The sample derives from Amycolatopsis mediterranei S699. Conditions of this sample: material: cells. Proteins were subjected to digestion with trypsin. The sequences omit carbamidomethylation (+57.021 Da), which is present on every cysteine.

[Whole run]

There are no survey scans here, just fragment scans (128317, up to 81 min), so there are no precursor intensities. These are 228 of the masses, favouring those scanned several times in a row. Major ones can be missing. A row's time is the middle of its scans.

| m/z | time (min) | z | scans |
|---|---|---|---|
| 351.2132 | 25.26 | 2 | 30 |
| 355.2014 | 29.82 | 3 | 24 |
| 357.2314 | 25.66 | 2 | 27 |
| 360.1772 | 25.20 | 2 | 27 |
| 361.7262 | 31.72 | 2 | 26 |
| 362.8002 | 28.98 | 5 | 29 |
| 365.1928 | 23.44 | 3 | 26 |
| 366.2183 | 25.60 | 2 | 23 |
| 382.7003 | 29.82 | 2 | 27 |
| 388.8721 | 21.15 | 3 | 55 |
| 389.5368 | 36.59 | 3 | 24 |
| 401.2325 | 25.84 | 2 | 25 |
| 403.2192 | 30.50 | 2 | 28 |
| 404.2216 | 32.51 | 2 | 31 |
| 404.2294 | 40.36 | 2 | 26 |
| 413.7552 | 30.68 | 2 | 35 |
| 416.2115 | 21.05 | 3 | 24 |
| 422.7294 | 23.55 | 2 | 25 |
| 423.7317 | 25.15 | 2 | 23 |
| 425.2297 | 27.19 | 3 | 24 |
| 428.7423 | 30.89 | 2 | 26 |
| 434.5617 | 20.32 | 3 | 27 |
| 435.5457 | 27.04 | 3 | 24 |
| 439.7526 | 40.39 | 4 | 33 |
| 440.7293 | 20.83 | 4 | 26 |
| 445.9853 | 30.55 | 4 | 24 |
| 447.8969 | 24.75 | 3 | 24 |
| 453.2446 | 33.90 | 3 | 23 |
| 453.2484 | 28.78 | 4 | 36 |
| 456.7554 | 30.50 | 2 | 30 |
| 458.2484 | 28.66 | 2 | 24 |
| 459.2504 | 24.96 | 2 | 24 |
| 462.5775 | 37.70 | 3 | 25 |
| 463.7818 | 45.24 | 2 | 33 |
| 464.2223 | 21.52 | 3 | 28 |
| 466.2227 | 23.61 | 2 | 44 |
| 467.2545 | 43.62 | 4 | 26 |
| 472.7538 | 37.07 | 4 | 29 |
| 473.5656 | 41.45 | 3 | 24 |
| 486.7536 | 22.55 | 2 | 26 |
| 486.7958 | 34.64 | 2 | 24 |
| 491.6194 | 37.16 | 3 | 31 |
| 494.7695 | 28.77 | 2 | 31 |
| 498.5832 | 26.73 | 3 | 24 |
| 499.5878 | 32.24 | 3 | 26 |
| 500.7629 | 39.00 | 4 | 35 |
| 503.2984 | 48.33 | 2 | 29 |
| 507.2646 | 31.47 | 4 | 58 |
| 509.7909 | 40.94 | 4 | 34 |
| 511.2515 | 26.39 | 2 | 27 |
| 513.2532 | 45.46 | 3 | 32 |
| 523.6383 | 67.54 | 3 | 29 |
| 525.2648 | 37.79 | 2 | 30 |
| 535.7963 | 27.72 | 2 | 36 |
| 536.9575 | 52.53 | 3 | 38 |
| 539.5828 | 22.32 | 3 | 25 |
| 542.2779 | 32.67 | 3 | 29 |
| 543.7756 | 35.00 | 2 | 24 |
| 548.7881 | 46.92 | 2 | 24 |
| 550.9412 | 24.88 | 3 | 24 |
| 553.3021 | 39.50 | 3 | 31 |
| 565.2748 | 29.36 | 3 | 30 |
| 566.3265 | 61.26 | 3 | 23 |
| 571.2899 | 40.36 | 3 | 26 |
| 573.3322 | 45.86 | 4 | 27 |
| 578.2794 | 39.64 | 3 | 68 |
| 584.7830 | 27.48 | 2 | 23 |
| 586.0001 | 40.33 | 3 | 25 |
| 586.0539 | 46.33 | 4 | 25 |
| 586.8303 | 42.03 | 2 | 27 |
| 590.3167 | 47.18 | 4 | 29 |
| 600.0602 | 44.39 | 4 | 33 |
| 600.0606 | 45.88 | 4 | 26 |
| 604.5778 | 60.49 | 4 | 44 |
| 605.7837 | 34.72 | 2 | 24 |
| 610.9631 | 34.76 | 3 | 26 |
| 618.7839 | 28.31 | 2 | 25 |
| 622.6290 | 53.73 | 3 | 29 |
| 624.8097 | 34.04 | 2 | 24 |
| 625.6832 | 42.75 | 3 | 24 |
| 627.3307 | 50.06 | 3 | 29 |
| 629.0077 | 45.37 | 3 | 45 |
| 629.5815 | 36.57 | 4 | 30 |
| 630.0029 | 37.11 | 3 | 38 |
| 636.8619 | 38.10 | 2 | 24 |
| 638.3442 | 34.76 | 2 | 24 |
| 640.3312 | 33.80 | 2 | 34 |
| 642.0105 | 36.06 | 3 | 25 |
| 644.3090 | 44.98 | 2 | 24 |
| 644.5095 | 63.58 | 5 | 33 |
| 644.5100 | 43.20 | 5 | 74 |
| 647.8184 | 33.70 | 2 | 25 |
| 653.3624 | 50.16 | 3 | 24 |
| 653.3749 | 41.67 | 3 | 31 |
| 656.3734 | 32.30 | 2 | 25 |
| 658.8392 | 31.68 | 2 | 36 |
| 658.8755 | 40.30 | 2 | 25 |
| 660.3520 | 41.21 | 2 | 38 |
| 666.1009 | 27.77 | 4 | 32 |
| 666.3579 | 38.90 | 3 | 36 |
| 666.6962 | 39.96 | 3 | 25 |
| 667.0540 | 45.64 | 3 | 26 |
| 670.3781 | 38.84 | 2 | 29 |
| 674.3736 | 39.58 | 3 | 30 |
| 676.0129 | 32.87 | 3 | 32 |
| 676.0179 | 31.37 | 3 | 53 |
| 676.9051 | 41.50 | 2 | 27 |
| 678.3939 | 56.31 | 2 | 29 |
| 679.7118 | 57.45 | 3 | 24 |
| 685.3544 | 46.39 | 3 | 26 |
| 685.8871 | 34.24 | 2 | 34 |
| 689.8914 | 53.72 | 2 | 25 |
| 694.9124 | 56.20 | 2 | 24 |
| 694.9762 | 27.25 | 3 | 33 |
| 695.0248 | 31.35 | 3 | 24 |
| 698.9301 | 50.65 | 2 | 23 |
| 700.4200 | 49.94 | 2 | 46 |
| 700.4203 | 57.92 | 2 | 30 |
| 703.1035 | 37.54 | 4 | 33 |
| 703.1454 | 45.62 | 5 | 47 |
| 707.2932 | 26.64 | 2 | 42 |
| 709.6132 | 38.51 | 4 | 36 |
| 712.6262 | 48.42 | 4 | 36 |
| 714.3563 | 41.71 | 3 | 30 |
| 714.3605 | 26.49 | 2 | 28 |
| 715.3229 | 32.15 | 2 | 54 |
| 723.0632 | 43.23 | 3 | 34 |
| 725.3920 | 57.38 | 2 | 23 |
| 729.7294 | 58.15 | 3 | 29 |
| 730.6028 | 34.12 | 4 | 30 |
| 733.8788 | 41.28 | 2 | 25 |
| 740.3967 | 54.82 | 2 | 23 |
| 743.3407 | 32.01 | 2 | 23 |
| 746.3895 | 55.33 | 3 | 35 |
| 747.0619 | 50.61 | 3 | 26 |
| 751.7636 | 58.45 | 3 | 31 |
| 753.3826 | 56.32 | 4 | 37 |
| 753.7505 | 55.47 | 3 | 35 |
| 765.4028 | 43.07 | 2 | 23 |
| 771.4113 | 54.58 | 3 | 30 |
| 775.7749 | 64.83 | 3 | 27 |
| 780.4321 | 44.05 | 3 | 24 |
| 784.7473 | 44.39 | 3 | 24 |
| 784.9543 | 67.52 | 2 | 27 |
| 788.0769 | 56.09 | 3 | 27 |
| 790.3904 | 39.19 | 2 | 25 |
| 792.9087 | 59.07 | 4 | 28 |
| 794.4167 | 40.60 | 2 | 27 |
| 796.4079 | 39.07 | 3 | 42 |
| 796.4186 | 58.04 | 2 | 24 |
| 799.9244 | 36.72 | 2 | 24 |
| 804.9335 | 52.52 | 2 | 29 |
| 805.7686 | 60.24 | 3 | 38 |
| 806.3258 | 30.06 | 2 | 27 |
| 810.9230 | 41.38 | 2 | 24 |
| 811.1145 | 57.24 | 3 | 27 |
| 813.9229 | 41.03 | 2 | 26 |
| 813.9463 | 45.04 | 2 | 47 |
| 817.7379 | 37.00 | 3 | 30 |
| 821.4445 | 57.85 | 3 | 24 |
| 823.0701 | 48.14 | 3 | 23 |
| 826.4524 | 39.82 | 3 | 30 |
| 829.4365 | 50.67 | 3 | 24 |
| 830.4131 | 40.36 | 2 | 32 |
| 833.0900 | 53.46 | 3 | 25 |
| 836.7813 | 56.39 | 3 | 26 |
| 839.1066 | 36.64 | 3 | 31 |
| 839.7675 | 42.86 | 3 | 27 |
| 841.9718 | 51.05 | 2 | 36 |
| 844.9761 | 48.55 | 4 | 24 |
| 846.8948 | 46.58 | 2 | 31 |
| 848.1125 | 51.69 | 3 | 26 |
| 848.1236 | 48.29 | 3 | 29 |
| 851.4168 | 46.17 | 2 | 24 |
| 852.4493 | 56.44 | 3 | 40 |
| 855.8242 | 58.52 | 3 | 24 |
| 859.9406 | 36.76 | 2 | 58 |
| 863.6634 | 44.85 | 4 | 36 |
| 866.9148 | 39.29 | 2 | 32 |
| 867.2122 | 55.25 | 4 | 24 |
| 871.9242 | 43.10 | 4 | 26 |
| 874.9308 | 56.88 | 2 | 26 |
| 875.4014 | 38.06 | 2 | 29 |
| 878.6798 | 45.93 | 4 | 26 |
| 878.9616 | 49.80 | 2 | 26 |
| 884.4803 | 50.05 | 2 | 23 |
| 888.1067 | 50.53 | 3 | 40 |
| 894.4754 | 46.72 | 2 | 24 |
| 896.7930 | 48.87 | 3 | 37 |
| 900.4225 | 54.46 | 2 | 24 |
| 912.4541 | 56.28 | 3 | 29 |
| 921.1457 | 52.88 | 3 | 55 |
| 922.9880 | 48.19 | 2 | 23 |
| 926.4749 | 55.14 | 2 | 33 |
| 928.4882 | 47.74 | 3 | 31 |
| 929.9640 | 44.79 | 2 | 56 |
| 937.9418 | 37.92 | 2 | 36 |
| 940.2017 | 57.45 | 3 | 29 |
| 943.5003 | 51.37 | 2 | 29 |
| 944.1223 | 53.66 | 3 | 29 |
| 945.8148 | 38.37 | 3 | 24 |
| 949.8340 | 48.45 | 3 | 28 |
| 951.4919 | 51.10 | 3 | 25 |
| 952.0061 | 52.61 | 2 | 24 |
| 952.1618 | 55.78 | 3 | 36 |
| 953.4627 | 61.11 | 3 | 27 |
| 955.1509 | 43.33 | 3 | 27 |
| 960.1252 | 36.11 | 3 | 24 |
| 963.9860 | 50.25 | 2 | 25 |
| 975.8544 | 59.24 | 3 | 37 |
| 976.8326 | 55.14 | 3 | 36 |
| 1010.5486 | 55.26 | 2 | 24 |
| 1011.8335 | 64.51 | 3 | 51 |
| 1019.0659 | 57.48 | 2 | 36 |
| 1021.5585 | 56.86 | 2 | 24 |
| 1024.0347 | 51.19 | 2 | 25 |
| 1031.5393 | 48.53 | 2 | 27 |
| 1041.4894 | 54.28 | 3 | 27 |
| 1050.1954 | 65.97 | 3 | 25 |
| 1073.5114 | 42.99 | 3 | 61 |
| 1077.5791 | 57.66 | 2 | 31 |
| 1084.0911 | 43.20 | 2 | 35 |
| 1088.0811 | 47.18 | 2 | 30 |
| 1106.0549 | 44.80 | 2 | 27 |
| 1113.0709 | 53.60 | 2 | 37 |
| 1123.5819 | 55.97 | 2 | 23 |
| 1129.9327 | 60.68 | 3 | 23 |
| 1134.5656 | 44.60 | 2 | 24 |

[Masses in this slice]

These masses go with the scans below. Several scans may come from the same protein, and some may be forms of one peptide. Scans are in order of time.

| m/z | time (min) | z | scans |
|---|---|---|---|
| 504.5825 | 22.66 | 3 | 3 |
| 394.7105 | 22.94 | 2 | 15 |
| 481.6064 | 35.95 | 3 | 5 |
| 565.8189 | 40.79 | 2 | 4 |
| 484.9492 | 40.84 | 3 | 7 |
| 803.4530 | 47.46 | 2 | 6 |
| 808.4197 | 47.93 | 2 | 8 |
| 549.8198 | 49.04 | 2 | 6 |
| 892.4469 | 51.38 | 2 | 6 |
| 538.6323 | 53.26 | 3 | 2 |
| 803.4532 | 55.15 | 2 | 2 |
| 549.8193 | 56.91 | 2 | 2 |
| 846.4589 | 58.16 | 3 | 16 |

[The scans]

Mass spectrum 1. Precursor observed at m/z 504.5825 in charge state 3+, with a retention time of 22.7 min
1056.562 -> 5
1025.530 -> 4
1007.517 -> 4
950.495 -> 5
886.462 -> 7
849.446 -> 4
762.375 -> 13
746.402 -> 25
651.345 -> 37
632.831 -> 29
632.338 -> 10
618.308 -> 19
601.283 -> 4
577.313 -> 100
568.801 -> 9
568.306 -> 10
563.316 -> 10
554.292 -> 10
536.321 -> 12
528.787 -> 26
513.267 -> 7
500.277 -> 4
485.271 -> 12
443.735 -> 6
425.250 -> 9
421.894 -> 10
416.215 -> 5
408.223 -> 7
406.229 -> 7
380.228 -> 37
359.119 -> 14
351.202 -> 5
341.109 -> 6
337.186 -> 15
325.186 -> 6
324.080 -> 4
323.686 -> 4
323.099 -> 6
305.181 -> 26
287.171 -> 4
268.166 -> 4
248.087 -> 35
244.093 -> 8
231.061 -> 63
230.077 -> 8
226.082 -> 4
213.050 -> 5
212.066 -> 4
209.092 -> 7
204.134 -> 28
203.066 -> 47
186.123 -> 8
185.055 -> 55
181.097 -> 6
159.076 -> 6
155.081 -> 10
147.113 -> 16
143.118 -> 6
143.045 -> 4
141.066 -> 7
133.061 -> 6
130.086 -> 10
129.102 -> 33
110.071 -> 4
Peptide call: unknown

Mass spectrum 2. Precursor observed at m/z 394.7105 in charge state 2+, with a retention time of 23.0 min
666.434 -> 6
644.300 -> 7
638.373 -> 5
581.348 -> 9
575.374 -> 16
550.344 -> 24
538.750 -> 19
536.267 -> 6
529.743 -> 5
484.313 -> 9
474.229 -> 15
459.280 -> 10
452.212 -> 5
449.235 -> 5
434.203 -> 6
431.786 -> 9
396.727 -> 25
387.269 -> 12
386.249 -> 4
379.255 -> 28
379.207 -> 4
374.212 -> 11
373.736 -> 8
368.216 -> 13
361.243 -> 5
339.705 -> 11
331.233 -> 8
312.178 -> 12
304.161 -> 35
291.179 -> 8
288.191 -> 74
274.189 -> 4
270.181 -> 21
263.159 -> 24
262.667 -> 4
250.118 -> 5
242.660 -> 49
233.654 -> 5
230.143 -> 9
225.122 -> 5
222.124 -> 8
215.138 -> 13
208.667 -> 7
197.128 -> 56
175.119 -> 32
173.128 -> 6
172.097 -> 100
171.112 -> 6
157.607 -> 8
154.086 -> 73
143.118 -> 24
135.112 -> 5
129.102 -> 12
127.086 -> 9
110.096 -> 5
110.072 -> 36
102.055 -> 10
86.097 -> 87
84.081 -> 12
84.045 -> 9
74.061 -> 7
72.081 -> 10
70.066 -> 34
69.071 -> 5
Peptide call: none found

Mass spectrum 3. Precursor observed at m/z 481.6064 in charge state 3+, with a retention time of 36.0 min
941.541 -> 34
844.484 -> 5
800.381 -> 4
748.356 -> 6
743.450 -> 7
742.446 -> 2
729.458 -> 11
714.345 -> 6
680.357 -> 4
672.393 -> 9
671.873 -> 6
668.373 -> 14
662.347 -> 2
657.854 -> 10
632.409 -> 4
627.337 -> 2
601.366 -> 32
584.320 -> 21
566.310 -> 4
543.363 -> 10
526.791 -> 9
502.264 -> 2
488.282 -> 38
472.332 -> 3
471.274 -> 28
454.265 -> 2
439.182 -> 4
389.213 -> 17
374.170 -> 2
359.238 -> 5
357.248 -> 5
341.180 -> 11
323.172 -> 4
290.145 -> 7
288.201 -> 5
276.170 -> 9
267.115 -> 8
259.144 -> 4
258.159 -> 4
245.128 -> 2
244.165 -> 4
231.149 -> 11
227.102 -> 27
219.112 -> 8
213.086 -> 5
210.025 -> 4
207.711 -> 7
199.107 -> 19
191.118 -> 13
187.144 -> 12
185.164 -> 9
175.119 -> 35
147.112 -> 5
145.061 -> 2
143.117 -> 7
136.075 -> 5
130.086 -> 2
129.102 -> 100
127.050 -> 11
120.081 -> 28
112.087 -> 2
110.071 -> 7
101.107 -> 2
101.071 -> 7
Peptide call: KFPEPDKLVVDR [0.99]
Peak assignments:
y1 +R 175.12
y2 +D 290.15
y3 +V 389.21
y4 +V 488.28
y5 +L 601.37
y6 +K 729.46
y7 +D 844.48
y8 +P 941.54
y8(2+) 471.27
y10(2+) +PE 584.32
y11(2+) +F 657.85
b2 +KF 276.17
b4 +PE 502.26
b6 +PD 714.35
y9-18(2+) 526.79
b2-18 258.16
b2-17 259.14
a1 101.11
int PE-28 199.11
int PD 213.09
int PE 227.10
int FP 245.13
int PDK 341.18
int FPE 374.17
int PEPD 439.18
int PDKL 454.27
int PEPDKL 680.36
immonium R-17 112.09
immonium F 120.08

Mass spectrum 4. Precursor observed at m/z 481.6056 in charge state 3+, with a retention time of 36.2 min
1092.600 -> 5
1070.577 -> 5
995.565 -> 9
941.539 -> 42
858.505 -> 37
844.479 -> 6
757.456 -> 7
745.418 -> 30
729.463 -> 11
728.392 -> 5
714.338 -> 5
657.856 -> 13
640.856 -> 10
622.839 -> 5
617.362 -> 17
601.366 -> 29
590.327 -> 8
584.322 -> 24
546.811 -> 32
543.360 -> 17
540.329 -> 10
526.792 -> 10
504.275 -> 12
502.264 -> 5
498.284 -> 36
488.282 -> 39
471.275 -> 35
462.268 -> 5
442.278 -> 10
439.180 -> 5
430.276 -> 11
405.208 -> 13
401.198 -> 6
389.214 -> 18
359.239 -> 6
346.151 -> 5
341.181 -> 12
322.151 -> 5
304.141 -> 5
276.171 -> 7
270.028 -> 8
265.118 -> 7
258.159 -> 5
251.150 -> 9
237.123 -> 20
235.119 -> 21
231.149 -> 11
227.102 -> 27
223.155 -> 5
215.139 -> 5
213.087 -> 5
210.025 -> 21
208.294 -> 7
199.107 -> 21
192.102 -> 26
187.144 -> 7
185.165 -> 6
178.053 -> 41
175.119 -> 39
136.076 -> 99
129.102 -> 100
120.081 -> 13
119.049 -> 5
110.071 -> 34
Same precursor as scan 3 and at about the same time. Shared peaks include that scan's y4, y5, y6, y7, y8, y8(2+), y10(2+) and y11(2+).
Peptide call: KFPEPDKLVVDR [0.99]
Peak assignments:
y1 +R 175.12
y3 +VD 389.21
y4 +V 488.28
y5 +L 601.37
y6 +K 729.46
y7 +D 844.48
y8 +P 941.54
y8(2+) 471.28
y9 +E 1070.58
y10(2+) +P 584.32
y11(2+) +F 657.86
b2 +KF 276.17
b4 +PE 502.26
b6 +PD 714.34
y8-18(2+) 462.27
y9-18(2+) 526.79
b2-18 258.16
int PDK 341.18
int PEPD 439.18
immonium F 120.08
Looks chimeric with: YTSPHLQLVTER, 3+, precursor 481.92. Ions: b2 265.12, y3 405.21, y4 504.28, y5 617.36, y6 745.42, y7 858.51, y8 995.57

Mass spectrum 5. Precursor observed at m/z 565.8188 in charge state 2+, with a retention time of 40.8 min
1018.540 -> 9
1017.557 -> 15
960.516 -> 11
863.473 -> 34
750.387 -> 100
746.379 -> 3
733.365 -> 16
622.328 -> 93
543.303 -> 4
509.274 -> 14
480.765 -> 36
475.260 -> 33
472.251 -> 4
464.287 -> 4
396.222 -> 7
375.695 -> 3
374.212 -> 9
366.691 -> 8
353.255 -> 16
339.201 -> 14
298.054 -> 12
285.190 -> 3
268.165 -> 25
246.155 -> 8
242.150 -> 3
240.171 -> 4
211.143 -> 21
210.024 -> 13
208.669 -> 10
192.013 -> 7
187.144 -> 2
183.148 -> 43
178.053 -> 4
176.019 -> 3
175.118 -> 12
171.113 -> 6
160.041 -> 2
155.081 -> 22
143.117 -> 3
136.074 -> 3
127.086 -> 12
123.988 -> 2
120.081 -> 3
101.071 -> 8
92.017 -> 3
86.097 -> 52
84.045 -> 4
Peptide call: LGPLQFTQAR [0.99]
Peak assignments:
y1 +R 175.12
y2 +A 246.16
y3 +Q 374.21
y4 +T 475.26
y5 +F 622.33
y6 +Q 750.39
y6(2+) 375.70
y7 +L 863.47
y8 +P 960.52
y8(2+) 480.77
y9 +G 1017.56
y9(2+) 509.27
b2 +LG 171.11
b3 +P 268.17
y6-17 733.37
y6-18(2+) 366.69
y8-17(2+) 472.25
a2 143.12
a3 240.17
int GP-28 127.09
int GP 155.08
int PL-28 183.15
int PL 211.14
int LQ 242.15
int PLQ 339.20
int GPLQ 396.22
immonium Q-17 84.05
immonium L/I 86.10
immonium Q 101.07
immonium F 120.08

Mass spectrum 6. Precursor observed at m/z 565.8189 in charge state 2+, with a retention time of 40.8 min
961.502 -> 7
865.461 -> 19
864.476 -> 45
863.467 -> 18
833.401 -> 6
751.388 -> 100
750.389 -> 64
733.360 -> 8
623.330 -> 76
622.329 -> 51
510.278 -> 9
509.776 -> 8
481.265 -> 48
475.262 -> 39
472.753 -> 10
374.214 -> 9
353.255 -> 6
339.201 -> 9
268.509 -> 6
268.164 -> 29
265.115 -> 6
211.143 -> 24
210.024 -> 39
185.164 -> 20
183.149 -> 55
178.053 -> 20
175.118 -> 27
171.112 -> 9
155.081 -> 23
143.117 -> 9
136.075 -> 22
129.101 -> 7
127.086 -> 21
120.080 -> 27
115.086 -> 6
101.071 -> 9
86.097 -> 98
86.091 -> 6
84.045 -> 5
Same precursor as scan 5 and at about the same time. The peaks in common include scan 5's b2, b3, y1, y3, y4, y5, y6 and y7.
Peptide call: LGPLQFTQAR [0.99]
Peak assignments:
y1 +R 175.12
y3 +QA 374.21
y4 +T 475.26
y5 +F 622.33
y6 +Q 750.39
y7 +L 863.47
b2 +LG 171.11
b3 +P 268.16
y6-17 733.36
a2 143.12
int PLQ 339.20
immonium Q-17 84.05
immonium L/I 86.10
immonium Q 101.07
immonium F 120.08

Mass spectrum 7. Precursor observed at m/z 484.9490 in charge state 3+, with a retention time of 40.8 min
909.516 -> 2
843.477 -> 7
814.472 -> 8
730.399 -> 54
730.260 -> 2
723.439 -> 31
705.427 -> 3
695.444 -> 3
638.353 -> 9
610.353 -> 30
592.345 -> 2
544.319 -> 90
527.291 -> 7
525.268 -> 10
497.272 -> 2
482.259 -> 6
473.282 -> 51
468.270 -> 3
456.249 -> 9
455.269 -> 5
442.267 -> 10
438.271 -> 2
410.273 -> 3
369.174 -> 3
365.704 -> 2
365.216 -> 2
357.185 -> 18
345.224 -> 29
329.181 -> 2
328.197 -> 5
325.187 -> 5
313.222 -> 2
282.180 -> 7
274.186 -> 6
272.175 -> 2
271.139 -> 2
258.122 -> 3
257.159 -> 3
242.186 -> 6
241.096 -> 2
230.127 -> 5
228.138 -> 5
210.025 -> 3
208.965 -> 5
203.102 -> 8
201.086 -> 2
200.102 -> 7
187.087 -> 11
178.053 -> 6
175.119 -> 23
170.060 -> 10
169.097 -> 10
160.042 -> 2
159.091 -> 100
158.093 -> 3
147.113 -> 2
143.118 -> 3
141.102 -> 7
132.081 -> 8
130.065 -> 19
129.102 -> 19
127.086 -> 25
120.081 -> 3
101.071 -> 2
Peptide call: LKAEPALWAQAVR [0.98]
Peak assignments:
y1 +R 175.12
y2 +V 274.19
y3 +A 345.22
y4 +Q 473.28
y5 +A 544.32
y6 +W 730.40
y6(2+) 365.70
y7 +L 843.48
b2 +LK 242.19
b3 +A 313.22
b4 +E 442.27
b6 +PA 610.35
b7 +L 723.44
b8 +W 909.52
y1-17 158.09
y2-17 257.16
y3-17 328.20
y4-18 455.27
y5-17 527.29
y6-17(2+) 357.19
b6-18 592.35
b7-18 705.43
a7 695.44
int PA-28 141.10
int PA 169.10
int AQ 200.10
int AE 201.09
int WA-28 230.13
int WA 258.12
int AQA 271.14
int PAL 282.18
int KAE 329.18
int AEPA 369.17
immonium Q 101.07
immonium W 159.09

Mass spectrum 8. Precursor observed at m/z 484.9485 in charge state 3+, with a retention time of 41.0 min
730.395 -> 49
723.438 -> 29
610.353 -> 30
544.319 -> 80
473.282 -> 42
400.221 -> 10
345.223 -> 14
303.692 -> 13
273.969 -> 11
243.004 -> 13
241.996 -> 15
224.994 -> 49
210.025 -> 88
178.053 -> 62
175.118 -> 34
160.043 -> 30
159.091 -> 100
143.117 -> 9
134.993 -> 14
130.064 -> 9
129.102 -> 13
Same precursor as scan 7 and at about the same time. Recurring here: that scan's b6, b7, y1, y3, y4, y5 and y6.
Peptide call: LKAEPALWAQAVR [0.99]
Peak assignments:
y1 +R 175.12
y3 +AV 345.22
y4 +Q 473.28
y5 +A 544.32
y6 +W 730.40
b6 610.35
b7 +L 723.44
immonium W 159.09

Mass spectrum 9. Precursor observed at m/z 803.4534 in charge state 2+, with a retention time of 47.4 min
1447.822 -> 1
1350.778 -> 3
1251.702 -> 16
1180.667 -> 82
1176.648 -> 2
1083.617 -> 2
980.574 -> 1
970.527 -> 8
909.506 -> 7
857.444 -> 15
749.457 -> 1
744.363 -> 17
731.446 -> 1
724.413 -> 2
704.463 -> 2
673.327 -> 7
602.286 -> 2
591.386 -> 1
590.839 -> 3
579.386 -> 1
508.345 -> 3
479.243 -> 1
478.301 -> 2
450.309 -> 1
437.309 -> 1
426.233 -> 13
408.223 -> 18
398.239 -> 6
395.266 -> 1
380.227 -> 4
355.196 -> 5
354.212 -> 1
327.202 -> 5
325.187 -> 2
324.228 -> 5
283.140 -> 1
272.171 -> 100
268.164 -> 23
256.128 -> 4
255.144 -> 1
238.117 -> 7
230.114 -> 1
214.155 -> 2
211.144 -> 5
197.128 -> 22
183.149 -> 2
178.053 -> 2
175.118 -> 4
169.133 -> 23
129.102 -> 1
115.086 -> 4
Peptide call: GTPVAPLLLAANTDPR [0.99]
Peak assignments:
y1 +R 175.12
y2 +P 272.17
y5 +NTD 602.29
y6 +A 673.33
y7 +A 744.36
y8 +L 857.44
y9 +L 970.53
y10 +L 1083.62
y11 +P 1180.67
y11(2+) 590.84
y12 +A 1251.70
y13 +V 1350.78
y14 +P 1447.82
y14(2+) 724.41
b3 +GTP 256.13
b4 +V 355.20
b5 +A 426.23
b8 +PLL 749.46
y2-17 255.14
b3-18 238.12
b5-18 408.22
b8-18 731.45
a4 327.20
a5 398.24
int PV-28 169.13
int PL-28 183.15
int PV 197.13
int PL 211.14
int PVA 268.16
int PLL 324.23
int APLL 395.27
int PLLL 437.31
int PVAPL 478.30
int PLLLA 508.35
int PLLLAA 579.39
int PVAPLL 591.39

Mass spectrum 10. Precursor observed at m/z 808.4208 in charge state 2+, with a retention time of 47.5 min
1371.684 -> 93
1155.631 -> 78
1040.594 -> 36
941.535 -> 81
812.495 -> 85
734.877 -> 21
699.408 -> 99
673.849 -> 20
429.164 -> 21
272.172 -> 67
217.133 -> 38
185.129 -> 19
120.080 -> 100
Peptide call: FPSEDVELGGVTIPR [0.99]
Peak assignments:
y2 +PR 272.17
y7 699.41
y8 +L 812.50
y9 +E 941.54
y10 +V 1040.59
y11 +D 1155.63
y13 +SE 1371.68
y14(2+) +P 734.88
a2 217.13
immonium F 120.08

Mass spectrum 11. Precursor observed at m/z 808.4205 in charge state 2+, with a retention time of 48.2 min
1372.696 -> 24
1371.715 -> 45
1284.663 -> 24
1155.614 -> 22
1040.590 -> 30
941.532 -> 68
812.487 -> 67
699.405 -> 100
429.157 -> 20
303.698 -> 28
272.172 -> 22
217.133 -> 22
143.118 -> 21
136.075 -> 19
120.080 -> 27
The same precursor as scan 10. Recurring here: that scan's y2, y7, y8, y9, y10 and y11.
Peptide call: FPSEDVELGGVTIPR [0.99]
Peak assignments:
y2 +PR 272.17
y7 699.41
y8 +L 812.49
y9 +E 941.53
y10 +V 1040.59
y11 +D 1155.61
y12 +E 1284.66
y13 +S 1371.72
a2 217.13
int PSED 429.16
immonium F 120.08

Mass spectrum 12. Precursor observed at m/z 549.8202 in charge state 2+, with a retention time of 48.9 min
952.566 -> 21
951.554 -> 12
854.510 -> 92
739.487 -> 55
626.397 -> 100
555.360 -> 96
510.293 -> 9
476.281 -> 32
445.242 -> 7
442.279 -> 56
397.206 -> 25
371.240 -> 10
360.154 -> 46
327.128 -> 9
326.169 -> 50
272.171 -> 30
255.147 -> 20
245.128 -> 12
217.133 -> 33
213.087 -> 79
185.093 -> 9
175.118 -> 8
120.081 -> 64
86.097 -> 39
Peptide call: FPDLALAVPR [0.99]
Peak assignments:
y1 +R 175.12
y2 +P 272.17
y3 +V 371.24
y4 +A 442.28
y5 +L 555.36
y6 +A 626.40
y7 +L 739.49
y8 +D 854.51
y9 +P 951.55
y9(2+) 476.28
b2 +FP 245.13
b3 +D 360.15
y2-17 255.15
a2 217.13
int PD-28 185.09
int PD 213.09
int PDL 326.17
int PDLA 397.21
int PDLAL 510.29
immonium L/I 86.10
immonium F 120.08

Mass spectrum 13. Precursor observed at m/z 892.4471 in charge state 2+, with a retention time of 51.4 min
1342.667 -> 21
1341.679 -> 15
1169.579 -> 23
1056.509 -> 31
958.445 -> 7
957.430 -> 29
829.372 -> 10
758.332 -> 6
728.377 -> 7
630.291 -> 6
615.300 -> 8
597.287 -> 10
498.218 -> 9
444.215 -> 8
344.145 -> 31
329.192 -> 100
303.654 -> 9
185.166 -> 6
Peptide call: DDLVTALVQAQADDPGR [0.99]
Peak assignments:
y3 +PGR 329.19
y4 +D 444.22
y6 +AD 630.29
y7 +Q 758.33
y8 +A 829.37
y9 +Q 957.43
y10 +V 1056.51
y11 +L 1169.58
y13 +TA 1341.68
b3 +DDL 344.15
b6 +VTA 615.30
b7 +L 728.38
b6-18 597.29

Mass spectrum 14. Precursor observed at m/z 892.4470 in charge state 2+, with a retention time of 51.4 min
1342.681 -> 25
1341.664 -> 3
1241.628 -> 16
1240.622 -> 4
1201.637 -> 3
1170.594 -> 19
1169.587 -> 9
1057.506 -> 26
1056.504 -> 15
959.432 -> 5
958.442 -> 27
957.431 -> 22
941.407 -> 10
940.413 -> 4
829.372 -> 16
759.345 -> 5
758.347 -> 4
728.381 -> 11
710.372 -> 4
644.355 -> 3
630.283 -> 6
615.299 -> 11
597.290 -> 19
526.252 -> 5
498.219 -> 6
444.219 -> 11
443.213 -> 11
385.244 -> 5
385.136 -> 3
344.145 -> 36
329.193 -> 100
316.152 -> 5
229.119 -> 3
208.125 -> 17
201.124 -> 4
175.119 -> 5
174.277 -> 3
The same precursor as scan 13 and at about the same time. Recurring here: that scan's y4, y6, y7, y8, y9, y10, y11 and y13.
Peptide call: DDLVTALVQAQADDPGR [0.99]
Peak assignments:
y1 +R 175.12
y3 +PG 329.19
y4 +D 444.22
y6 +AD 630.28
y7 +Q 758.35
y8 +A 829.37
y9 +Q 957.43
y10 +V 1056.50
y11 +L 1169.59
y12 +A 1240.62
y13 +T 1341.66
b3 +DDL 344.15
b4 +V 443.21
b6 +TA 615.30
b7 +L 728.38
y9-17 940.41
b5-18 526.25
b6-18 597.29
b7-18 710.37
a3 316.15
int VT 201.12
int DL 229.12
int DDPG 385.14
int LVTA 385.24

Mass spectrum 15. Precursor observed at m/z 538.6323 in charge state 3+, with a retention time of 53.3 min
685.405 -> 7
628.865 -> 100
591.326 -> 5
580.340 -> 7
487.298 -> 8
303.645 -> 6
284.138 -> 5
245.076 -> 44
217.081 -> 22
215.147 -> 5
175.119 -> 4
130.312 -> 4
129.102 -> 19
Peptide call: DEIPWILRPAFTR [0.99]
Peak assignments:
y1 +R 175.12
y5 591.33
y8(2+) +ILR 487.30
y9(2+) +W 580.34
y10(2+) +P 628.87
y11(2+) +I 685.41
b2 +DE 245.08
a2 217.08
int PW 284.14

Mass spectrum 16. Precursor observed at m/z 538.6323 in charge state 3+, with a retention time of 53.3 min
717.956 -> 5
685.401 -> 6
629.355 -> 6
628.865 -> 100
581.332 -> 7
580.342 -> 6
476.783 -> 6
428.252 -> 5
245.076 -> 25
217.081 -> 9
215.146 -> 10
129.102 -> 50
The same precursor as scan 15 and at about the same time. Recurring here: that scan's b2, y9(2+), y10(2+) and y11(2+).
Peptide call: DEIPWILRPAFTR [0.90]
Peak assignments:
y9(2+) 580.34
y10(2+) +P 628.87
y11(2+) +I 685.40
b2 +DE 245.08
a2 217.08

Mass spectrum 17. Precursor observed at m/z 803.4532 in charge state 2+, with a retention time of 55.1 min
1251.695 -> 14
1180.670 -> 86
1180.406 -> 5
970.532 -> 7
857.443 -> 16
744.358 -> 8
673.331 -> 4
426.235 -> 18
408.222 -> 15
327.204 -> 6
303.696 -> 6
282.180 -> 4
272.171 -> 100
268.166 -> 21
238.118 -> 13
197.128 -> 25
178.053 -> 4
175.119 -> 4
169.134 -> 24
The same precursor as scan 9, but 8 min later. The peaks in common include scan 9's y1, y2, y6, y7, y8, y9, y11 and y12.
Peptide call: GTPVAPLLLAANTDPR [0.99]
Peak assignments:
y1 +R 175.12
y2 +P 272.17
y6 673.33
y7 +A 744.36
y8 +L 857.44
y9 +L 970.53
y11 +PL 1180.67
y12 +A 1251.70
b5 426.24
b3-18 238.12
b5-18 408.22
int PV-28 169.13
int PV 197.13
int PVA 268.17
int APL 282.18

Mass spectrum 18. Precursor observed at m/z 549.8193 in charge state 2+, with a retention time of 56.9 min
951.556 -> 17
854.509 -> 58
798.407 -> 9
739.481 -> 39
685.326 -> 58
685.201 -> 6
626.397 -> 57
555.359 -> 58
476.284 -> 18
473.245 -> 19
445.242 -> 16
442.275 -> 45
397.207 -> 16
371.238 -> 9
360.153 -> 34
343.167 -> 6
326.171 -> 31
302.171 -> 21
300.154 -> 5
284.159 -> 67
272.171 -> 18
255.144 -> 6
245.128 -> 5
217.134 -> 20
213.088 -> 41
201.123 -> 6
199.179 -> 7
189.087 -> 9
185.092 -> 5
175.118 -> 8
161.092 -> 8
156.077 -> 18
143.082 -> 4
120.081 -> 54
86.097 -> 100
Same precursor as scan 12, but 8 min later. Recurring here: scan 12's y3, y4, y5, y6, y7, y8, y9 and y9(2+).
Peptide call: FPDLALAVPR [0.99]
Peak assignments:
y1 +R 175.12
y2 +P 272.17
y3 +V 371.24
y4 +A 442.28
y5 +L 555.36
y6 +A 626.40
y7 +L 739.48
y8 +D 854.51
y9 +P 951.56
y9(2+) 476.28
b2 +FP 245.13
b3 +D 360.15
y2-17 255.14
a2 217.13
int PD-28 185.09
int PD 213.09
int DLA 300.15
int PDL 326.17
int PDLA 397.21
immonium L/I 86.10
immonium F 120.08

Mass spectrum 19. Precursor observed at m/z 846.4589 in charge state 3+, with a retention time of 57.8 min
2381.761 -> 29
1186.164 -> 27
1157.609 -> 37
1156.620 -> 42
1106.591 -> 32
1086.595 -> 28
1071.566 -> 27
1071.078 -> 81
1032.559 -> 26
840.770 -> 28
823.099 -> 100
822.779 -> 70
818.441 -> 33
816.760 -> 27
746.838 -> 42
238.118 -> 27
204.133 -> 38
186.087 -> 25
Peptide call: not identified

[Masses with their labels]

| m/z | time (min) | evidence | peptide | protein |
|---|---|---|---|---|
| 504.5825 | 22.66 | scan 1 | unlabelled | - |
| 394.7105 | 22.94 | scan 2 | unlabelled | - |
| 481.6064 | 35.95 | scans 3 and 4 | KFPEPDKLVVDR | Cytochrome P450 (A0A9R0NR81) |
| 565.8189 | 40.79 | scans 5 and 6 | LGPLQFTQAR | Cytochrome P450 (A0A9R0NR81) |
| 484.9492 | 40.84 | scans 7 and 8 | LKAEPALWAQAVR | Cytochrome P450 (A0A9R0NR81) |
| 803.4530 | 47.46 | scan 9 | GTPVAPLLLAANTDPR | Cytochrome P450 (A0A9R0NR81) |
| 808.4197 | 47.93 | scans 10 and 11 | FPSEDVELGGVTIPR | Cytochrome P450 (A0A9R0NR81) |
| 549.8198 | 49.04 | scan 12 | FPDLALAVPR | Cytochrome P450 (A0A9R0NR81) |
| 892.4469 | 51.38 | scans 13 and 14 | DDLVTALVQAQADDPGR | Cytochrome P450 (A0A9R0NR81) |
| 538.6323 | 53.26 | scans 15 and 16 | DEIPWILRPAFTR | Cytochrome P450 (A0A9R0NR81) |
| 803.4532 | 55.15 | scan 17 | GTPVAPLLLAANTDPR | Cytochrome P450 (A0A9R0NR81) |
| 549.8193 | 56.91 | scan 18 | FPDLALAVPR | Cytochrome P450 (A0A9R0NR81) |
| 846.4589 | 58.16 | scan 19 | unlabelled | - |

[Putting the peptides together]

- Scans 3, 4, 5, 6, 7, 8, 9, 10, 11, 12, 13, 14, 15, 16, 17 and 18: 8 peptides of Cytochrome P450 (RAM_03315, A0A9R0NR81). These scans cover residues 227-243, 285-297, 302-354 and 393-415 of its 424 residues.